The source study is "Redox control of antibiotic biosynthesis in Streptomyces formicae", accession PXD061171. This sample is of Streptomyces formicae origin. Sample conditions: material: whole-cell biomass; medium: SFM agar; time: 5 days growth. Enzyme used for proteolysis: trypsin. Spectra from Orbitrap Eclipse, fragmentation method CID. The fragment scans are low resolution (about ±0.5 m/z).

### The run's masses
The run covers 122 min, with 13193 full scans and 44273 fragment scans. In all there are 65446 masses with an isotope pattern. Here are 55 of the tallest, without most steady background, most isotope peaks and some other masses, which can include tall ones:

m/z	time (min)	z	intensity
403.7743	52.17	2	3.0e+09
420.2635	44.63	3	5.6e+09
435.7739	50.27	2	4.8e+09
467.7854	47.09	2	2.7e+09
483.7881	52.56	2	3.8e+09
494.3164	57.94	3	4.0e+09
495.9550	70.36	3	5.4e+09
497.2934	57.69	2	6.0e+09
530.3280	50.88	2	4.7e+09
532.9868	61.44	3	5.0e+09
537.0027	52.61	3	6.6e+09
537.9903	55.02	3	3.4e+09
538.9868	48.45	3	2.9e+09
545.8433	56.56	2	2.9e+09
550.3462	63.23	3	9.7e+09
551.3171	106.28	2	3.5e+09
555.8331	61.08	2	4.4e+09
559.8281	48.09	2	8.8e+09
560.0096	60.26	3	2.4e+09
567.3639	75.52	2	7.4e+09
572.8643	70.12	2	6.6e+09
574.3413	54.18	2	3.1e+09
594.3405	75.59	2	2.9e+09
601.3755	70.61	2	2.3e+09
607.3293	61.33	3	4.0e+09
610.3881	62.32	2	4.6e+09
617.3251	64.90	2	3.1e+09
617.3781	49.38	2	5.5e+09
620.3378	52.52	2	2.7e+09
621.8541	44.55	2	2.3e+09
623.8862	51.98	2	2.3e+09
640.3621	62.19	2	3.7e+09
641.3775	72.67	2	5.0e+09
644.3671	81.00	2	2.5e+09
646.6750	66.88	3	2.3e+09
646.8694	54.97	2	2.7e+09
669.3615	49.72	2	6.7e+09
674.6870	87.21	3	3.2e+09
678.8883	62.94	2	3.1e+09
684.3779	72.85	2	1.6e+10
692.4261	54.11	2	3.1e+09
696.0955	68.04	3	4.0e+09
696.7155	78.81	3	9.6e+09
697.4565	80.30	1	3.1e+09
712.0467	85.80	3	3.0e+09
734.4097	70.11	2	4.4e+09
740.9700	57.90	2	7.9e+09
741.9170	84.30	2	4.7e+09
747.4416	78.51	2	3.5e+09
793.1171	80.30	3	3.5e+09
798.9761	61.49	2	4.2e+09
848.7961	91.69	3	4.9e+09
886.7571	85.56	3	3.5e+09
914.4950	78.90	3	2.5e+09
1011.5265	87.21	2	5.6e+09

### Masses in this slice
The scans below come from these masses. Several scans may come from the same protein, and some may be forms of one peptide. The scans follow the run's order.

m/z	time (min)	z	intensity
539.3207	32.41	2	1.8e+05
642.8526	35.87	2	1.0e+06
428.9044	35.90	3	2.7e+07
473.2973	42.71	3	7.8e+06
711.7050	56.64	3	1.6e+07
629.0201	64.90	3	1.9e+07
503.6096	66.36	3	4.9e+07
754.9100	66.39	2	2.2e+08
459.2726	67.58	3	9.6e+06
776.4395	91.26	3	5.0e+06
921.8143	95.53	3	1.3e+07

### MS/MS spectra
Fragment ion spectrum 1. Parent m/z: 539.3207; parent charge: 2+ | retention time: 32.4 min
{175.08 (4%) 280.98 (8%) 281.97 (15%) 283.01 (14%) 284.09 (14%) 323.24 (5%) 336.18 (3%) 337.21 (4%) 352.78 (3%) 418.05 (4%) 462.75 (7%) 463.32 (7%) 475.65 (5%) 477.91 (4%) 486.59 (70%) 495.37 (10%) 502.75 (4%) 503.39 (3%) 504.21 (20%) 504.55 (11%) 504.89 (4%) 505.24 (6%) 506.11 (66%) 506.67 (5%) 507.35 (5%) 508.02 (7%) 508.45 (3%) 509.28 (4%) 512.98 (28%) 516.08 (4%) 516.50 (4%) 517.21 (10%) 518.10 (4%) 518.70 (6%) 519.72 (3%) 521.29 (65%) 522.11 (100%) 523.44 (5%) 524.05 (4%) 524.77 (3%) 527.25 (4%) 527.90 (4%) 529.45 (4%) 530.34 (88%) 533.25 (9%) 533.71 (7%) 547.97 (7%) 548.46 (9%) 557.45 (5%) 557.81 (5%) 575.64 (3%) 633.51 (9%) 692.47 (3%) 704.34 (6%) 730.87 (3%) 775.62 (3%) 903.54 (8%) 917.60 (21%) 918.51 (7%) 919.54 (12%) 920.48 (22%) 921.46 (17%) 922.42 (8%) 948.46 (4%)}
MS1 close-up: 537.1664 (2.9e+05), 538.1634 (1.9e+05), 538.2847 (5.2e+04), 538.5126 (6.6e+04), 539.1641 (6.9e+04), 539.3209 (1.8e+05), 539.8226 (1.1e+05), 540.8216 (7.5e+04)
Candidate peptides:
1. (+304.21)-GTAVAAQR: 55%
2. anything else: 45%
Protein: Putative secreted tripeptidylaminopeptidase (KY5_6208c, A0A291QI84), if the peptide is right
Ions assigned:
y1: 175.08
b2: 463.32
a3: 506.11
y5-NH3: 527.25
precursor-H2O²⁺: 530.34
b4: 633.51
b5: 704.34
b6: 775.62
b7: 903.54

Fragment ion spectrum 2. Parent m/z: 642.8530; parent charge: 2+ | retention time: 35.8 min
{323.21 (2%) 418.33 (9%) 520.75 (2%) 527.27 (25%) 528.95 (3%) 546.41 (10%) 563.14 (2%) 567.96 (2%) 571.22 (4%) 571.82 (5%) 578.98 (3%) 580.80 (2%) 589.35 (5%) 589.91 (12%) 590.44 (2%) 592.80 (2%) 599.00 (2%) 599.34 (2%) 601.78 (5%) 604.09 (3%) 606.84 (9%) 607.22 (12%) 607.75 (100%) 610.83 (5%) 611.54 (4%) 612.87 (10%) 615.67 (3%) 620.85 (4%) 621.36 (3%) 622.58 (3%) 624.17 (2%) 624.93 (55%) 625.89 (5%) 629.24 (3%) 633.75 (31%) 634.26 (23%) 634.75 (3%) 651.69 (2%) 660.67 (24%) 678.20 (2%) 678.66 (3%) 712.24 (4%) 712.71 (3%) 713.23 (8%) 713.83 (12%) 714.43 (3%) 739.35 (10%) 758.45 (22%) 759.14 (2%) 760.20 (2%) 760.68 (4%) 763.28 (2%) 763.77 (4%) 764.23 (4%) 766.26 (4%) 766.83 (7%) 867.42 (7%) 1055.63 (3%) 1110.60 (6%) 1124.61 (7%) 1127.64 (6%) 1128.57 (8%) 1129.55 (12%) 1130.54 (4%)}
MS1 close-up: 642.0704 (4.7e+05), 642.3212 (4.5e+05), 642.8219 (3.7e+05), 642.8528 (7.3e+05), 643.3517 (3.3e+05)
Candidate peptides:
1. (+304.21)-LQPDTNHR: 85%
2. anything else: 15%
Protein: Probable allantoicase (alc, A0A291QJ86)
Ions assigned:
b1: 418.33
y4: 527.27
b2: 546.41
precursor-H2O²⁺: 633.75
y6: 739.35
b4: 758.45
y7: 867.42
b7: 1110.60

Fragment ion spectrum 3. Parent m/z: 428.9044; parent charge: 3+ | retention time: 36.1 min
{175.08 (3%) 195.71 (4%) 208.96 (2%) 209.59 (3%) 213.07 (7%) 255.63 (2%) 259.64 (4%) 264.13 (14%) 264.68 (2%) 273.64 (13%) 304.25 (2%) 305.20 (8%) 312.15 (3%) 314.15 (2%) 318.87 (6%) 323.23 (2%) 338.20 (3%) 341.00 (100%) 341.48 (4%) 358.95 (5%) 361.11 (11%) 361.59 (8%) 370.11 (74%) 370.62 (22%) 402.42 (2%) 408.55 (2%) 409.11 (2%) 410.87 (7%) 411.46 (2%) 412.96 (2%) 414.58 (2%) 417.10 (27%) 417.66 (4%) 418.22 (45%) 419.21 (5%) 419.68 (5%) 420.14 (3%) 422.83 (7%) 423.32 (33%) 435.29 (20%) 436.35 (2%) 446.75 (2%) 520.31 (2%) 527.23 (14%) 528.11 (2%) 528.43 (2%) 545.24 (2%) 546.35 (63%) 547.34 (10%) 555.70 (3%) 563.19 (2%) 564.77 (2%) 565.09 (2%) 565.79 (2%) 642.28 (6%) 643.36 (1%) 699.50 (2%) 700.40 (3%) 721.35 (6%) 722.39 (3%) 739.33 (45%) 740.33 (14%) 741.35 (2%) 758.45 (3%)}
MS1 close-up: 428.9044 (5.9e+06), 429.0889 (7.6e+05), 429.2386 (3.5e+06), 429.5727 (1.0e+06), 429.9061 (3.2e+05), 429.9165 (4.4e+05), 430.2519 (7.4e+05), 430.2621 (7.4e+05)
Same neutral mass as scan 2, in a different charge state and at about the same time. Recurring here: that scan's b1, b2, b4, y4 and y6.
Candidate peptides:
1. (+304.21)-LQPDTNHR: 99%
Protein: Probable allantoicase (alc, A0A291QJ86)
Ions assigned:
y1: 175.08
y4²⁺: 264.13
b2²⁺: 273.64
y2: 312.15
y6-H2O²⁺: 361.11
y6²⁺: 370.11
b1: 418.22
b1 isotope: 419.21
y4: 527.23
y4 isotope: 528.11
b2: 546.35
b2 isotope: 547.34
y5: 642.28
y6-H2O: 721.35
y6-H2O isotope: 722.39
y6: 739.33
y6 isotope: 740.33
b4: 758.45

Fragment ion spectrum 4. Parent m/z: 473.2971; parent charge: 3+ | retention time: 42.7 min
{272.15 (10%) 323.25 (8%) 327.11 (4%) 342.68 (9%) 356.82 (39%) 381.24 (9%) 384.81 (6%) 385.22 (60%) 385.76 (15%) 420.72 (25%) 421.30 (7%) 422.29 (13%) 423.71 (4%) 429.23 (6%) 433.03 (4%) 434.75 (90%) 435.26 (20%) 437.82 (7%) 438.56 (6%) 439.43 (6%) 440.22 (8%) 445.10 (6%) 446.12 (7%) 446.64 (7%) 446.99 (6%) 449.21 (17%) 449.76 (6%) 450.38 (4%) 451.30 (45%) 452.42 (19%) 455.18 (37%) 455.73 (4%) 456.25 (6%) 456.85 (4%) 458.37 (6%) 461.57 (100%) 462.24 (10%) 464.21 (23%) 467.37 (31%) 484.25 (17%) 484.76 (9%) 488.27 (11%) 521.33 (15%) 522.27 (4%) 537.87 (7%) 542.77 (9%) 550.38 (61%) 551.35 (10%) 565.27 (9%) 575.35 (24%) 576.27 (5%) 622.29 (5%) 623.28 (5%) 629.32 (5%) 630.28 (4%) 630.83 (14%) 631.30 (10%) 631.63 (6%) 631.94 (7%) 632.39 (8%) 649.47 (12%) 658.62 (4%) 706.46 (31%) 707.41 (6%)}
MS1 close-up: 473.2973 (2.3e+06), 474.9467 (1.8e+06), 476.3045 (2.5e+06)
Candidate peptides:
1. (+304.21)-AAGAHGVVK(+304.21): 99%
Protein: Phosphotransferase system IIB component (KY5_3042c, A0A291Q8D2)
Ions assigned:
b5²⁺: 356.82
b6²⁺: 385.22
y5²⁺: 422.29
b2-H2O: 429.23
b7²⁺: 434.75
y1: 451.30
y1 isotope: 452.42
precursor-H2O³⁺: 467.37
b8²⁺: 484.25
y2: 550.38
y2 isotope: 551.35
b4: 575.35
b4 isotope: 576.27
y3: 649.47
y4: 706.46
y4 isotope: 707.41

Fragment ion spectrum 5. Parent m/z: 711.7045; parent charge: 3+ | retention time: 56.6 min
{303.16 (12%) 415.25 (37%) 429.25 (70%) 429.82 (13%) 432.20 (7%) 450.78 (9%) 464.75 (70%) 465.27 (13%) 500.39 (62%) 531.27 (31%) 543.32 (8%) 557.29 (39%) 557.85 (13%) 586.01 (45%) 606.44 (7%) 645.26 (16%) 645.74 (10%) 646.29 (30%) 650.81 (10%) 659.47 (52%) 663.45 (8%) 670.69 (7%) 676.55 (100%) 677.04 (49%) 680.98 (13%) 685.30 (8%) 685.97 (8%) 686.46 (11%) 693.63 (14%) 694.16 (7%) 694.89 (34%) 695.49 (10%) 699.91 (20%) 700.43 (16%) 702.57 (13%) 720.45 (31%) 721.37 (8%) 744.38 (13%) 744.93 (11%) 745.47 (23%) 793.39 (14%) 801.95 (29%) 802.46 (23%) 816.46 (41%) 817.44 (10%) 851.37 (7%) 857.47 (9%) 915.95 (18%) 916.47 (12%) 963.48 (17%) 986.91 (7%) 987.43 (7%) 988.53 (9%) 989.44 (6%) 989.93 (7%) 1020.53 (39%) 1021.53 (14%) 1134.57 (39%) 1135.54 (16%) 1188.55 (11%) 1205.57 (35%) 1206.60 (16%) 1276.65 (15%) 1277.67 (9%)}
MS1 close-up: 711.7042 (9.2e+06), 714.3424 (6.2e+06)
Candidate peptides:
1. (+304.21)-TTVGGHAANGFAVDVEQR: 99%
Protein: Probable allantoicase (alc, A0A291QJ86)
Ions assigned:
y2: 303.16
y3-NH3: 415.25
b6²⁺: 429.25
y3: 432.20
b7²⁺: 464.75
b8²⁺: 500.39
y4: 531.27
y16³⁺: 543.32
b9²⁺: 557.29
b10²⁺: 586.01
b3: 606.44
y5: 646.29
b11-NH3²⁺ or b11-H2O²⁺: 650.81
b11²⁺: 659.47
b4: 663.45
b12-H2O²⁺: 685.97
b12²⁺: 694.89
b5: 720.45
b5 isotope: 721.37
b13²⁺: 744.38
y6: 745.47
b14-NH3²⁺ or b14-H2O²⁺: 793.39
b14²⁺: 801.95
y7: 816.46
y7 isotope: 817.44
b15²⁺: 851.37
b6: 857.47
b16²⁺: 915.95
y8: 963.48
y9: 1020.53
y9 isotope: 1021.53
y10: 1134.57
y10 isotope: 1135.54
y11-NH3: 1188.55
y11: 1205.57
y11 isotope: 1206.60
y12: 1276.65
y12 isotope: 1277.67

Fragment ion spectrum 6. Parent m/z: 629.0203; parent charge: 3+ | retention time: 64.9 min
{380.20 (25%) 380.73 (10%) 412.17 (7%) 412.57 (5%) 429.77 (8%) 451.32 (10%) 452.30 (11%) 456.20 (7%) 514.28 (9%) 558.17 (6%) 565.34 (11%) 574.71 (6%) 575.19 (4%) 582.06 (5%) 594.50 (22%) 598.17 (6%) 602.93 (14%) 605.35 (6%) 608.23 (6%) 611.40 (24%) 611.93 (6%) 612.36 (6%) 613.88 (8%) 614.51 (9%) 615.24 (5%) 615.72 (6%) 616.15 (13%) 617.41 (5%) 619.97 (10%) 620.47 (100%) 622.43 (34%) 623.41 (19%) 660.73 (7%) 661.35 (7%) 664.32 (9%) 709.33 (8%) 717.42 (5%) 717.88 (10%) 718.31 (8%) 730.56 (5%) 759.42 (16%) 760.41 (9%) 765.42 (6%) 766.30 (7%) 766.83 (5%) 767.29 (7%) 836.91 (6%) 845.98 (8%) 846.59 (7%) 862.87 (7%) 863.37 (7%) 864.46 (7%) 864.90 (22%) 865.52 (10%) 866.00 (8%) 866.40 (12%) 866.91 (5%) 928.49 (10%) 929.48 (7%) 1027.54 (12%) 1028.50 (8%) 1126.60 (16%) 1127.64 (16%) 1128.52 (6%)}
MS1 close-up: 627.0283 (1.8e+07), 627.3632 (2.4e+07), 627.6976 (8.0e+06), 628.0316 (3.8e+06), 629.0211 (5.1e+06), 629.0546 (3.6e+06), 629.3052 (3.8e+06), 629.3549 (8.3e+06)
Candidate peptides:
1. (+304.21)-FPDTYVVHGNK(+304.21): 99%
Protein: DNA (cytosine-5-)-methyltransferase (KY5_2570, A0A291Q7R6)
Ions assigned:
y4²⁺: 380.20
y5²⁺: 429.77
y1: 451.32
b1: 452.30
b6²⁺: 514.28
y2: 565.34
y3-NH3: 605.35
y8²⁺: 611.40
y3: 622.43
b3: 664.32
y10²⁺: 717.42
b10²⁺: 718.31
y4: 759.42
y4 isotope: 760.41
b4: 765.42
b5: 928.49
b5 isotope: 929.48
b6: 1027.54
b6 isotope: 1028.50
b7: 1126.60

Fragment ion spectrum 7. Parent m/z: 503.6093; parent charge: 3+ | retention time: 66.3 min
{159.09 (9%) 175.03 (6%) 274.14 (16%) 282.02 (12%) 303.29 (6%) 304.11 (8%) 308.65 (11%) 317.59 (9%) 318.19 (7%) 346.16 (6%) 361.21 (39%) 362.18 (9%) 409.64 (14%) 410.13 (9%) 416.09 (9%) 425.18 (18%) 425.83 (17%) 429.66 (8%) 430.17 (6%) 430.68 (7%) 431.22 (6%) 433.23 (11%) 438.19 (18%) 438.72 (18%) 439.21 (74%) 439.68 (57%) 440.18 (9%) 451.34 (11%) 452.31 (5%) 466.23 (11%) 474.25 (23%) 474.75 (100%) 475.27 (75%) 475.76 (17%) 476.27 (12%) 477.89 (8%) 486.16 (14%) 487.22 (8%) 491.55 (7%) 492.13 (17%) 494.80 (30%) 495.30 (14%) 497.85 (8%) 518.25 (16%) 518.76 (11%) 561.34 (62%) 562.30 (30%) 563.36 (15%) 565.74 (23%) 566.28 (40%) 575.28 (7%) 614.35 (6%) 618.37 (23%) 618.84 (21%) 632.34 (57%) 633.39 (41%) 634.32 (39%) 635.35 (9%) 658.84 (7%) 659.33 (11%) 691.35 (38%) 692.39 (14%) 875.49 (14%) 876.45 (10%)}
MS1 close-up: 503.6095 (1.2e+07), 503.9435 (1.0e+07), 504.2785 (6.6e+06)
Candidate peptides:
1. (+304.21)-GNSAGWASLSVR: 99%
Protein: Probable allantoicase (alc, A0A291QJ86)
Ions assigned:
W immonium: 159.09
y1: 175.03
y2: 274.14
y3: 361.21
y7²⁺: 409.64
y8²⁺: 438.72
b6²⁺: 439.21
y4: 474.25
b7²⁺: 474.75
precursor-H2O³⁺: 497.85
b8²⁺: 518.25
y5: 561.34
y5 isotope: 562.30
b9²⁺: 575.28
y6-H2O: 614.35
b10²⁺: 618.37
y6: 632.34
b11-H2O²⁺: 658.84
b5: 691.35
b5 isotope: 692.39
y8: 875.49
y8 isotope: 876.45

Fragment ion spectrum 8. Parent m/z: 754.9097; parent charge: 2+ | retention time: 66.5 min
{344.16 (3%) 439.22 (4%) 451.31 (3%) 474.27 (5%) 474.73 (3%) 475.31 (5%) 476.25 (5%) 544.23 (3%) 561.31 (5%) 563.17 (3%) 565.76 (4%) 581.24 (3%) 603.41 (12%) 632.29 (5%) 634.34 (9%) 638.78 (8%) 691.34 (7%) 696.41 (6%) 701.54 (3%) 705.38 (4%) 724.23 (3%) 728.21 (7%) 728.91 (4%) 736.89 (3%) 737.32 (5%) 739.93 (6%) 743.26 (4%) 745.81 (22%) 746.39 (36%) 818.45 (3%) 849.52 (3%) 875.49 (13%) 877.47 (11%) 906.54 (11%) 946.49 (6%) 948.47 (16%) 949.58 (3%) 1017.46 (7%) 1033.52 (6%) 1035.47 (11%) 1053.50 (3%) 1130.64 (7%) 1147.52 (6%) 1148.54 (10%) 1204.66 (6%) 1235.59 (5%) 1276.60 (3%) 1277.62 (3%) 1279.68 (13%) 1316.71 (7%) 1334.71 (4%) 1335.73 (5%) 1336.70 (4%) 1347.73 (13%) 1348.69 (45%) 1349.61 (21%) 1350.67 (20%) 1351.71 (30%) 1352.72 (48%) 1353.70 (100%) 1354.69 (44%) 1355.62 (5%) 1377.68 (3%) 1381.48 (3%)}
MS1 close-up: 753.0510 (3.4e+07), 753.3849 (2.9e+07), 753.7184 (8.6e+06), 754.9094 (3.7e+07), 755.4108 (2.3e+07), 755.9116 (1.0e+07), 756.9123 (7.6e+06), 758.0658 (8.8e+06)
The same neutral mass as scan 7, at another charge and at about the same time. The peaks in common include that scan's b5, y4, y5, y6 and y8.
Candidate peptides:
1. (+304.21)-GNSAGWASLSVR: 99%
Protein: Probable allantoicase (alc, A0A291QJ86)
Ions assigned:
y3-NH3: 344.16
y4: 474.27
b2: 476.25
y5-NH3: 544.23
y5: 561.31
b3: 563.17
y6: 632.29
b4: 634.34
b5: 691.34
precursor-H2O²⁺: 745.81
y7: 818.45
y8: 875.49
b6: 877.47
y9: 946.49
b7: 948.47
b7 isotope: 949.58
b8-H2O: 1017.46
y10: 1033.52
b8: 1035.47
y11: 1147.52
b9: 1148.54
b10: 1235.59
b11-H2O: 1316.71
b11: 1334.71

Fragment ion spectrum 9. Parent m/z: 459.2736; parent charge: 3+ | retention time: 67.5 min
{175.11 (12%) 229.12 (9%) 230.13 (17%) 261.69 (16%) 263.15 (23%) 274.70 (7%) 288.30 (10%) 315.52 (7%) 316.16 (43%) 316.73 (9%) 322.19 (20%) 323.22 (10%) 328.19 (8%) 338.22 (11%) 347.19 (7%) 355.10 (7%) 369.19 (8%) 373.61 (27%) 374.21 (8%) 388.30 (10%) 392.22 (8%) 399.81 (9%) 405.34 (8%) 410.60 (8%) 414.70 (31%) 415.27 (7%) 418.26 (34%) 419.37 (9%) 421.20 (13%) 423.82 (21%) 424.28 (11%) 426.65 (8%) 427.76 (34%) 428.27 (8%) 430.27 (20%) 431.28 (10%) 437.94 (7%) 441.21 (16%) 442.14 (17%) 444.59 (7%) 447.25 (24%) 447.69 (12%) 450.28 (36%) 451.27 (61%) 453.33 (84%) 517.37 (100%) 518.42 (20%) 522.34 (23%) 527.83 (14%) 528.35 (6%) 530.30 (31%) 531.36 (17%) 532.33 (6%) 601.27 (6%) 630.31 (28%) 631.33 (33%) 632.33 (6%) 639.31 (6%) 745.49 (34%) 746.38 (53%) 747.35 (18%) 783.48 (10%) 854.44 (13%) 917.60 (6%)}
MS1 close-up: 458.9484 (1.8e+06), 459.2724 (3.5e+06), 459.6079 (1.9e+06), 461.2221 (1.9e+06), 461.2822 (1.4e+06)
Candidate peptides:
1. (+304.21)-IVIDTAHFR: 99%
Protein: Probable allantoicase (alc, A0A291QJ86)
Ions assigned:
y1: 175.11
y3²⁺: 230.13
y5²⁺: 316.16
y2: 322.19
y6²⁺ or b4²⁺: 373.61
b5-H2O²⁺: 414.70
b1: 418.26
b1 isotope: 419.37
b5²⁺: 423.82
y7²⁺: 430.27
y3-H2O: 441.21
b6-H2O²⁺: 450.28
precursor-H2O³⁺: 453.33
b2: 517.37
b2 isotope: 518.42
b7²⁺: 527.83
y4: 530.30
b8²⁺: 601.27
b3: 630.31
y5: 631.33
y5 isotope: 632.33
b4: 745.49
y6: 746.38
y6 isotope: 747.35
b6: 917.60

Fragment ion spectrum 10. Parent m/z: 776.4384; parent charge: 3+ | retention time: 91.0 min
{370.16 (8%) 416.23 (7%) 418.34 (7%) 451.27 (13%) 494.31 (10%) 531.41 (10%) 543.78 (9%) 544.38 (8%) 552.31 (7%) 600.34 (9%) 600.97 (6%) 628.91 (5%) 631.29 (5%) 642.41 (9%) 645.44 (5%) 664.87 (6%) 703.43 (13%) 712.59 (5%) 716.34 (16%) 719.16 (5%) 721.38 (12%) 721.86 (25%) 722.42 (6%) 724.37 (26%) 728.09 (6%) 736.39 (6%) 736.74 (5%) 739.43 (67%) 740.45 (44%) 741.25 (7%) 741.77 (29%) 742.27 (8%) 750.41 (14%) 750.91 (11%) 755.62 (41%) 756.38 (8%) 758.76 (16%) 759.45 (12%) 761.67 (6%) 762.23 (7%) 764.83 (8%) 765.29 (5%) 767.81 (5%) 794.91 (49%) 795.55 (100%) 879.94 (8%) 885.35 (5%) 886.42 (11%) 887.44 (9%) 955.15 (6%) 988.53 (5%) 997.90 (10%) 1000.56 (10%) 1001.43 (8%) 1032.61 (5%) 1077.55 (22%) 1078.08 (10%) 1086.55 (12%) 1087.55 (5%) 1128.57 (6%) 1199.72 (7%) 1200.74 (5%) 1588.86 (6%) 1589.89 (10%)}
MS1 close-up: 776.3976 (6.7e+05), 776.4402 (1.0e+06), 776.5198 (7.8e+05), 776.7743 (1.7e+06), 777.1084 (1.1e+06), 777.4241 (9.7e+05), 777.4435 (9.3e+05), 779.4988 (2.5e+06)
Candidate peptides:
1. (+304.21)-LIVQNDVLQNFPPEQLR: 99%
Protein: Putative tellurium resistance protein (KY5_7943c, A0A291QML5)
Ions assigned:
y6²⁺: 370.16
y3: 416.23
b1: 418.34
b6²⁺: 494.31
b2: 531.41
b8²⁺: 600.34
y5: 642.41
b10-H2O²⁺: 712.59
b10²⁺: 721.86
y6: 739.43
b11²⁺: 794.91
y7: 886.42
y8: 1000.56
y8 isotope: 1001.43
b16²⁺: 1077.55
b7: 1086.55
b7 isotope: 1087.55
y9: 1128.57
b8: 1199.72
b8 isotope: 1200.74
b11: 1588.86

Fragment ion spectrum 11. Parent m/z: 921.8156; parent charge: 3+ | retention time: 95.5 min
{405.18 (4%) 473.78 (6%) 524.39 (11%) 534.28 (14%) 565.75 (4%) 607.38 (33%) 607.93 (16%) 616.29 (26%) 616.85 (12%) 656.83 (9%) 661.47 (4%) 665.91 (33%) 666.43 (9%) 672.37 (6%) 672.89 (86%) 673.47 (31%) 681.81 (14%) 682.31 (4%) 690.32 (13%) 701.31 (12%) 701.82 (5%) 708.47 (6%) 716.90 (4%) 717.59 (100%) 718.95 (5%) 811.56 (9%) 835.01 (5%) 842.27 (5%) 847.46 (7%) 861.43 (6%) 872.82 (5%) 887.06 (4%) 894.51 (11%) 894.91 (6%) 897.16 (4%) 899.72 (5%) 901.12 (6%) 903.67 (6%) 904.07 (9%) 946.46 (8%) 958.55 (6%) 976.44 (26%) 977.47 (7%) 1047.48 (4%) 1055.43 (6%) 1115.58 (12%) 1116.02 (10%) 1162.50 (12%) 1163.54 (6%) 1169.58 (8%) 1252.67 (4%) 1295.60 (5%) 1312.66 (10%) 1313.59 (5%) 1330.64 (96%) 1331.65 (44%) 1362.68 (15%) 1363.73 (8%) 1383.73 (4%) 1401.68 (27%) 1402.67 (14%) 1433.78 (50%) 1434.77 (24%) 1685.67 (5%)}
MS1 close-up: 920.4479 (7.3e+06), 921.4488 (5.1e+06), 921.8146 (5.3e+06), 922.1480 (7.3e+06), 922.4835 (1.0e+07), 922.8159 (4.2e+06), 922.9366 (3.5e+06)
Candidate peptides:
1. (+304.21)-VAADWVTTTLAPAWGTQGVEETR: 99%
Protein: Uncharacterized protein (KY5_5136, A0A291QF98)
Ions assigned:
y3: 405.18
b7²⁺: 524.39
y4: 534.28
y5-NH3: 616.29
y12-H2O²⁺: 656.83
b4: 661.47
y12²⁺: 665.91
y6-H2O: 672.37
b10²⁺: 681.81
y6: 690.32
y13²⁺: 701.31
b11-H2O²⁺: 708.47
b11²⁺: 717.59
b5: 847.46
b14²⁺: 894.51
b6: 946.46
y9: 976.44
y9 isotope: 977.47
b7: 1047.48
b19²⁺: 1115.58
y10: 1162.50
y10 isotope: 1163.54
y12-H2O: 1312.66
y12: 1330.64
y12 isotope: 1331.65
b10: 1362.68
b10 isotope: 1363.73
y13-H2O: 1383.73
y13: 1401.68
y13 isotope: 1402.67
b11: 1433.78
b11 isotope: 1434.77

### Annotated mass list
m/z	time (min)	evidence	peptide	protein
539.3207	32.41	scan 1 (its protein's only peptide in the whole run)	(+304.21)-GTAVAAQR (uncertain)	Putative secreted tripeptidylaminopeptidase (A0A291QI84), if the peptide is right (rests on one peptide)
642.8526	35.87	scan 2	(+304.21)-LQPDTNHR	alc
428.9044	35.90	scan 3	(+304.21)-LQPDTNHR	alc
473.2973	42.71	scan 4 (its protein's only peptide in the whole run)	(+304.21)-AAGAHGVVK(+304.21)	Phosphotransferase system IIB component (A0A291Q8D2) (rests on one peptide)
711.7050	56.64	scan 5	(+304.21)-TTVGGHAANGFAVDVEQR	alc
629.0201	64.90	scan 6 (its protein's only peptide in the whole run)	(+304.21)-FPDTYVVHGNK(+304.21)	DNA (cytosine-5-)-methyltransferase (A0A291Q7R6) (rests on one peptide)
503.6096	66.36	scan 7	(+304.21)-GNSAGWASLSVR	alc
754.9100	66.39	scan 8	(+304.21)-GNSAGWASLSVR	alc
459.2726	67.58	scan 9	(+304.21)-IVIDTAHFR	alc
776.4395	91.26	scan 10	(+304.21)-LIVQNDVLQNFPPEQLR	Putative tellurium resistance protein (A0A291QML5)
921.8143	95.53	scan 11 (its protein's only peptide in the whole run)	(+304.21)-VAADWVTTTLAPAWGTQGVEETR	Uncharacterized protein (A0A291QF98) (rests on one peptide)

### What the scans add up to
- Scans 2, 3, 5, 7, 8 and 9: 4 peptides of Probable allantoicase (alc, A0A291QJ86). These scans cover residues 118-126, 163-180, 289-300 and 316-323 of its 371 residues.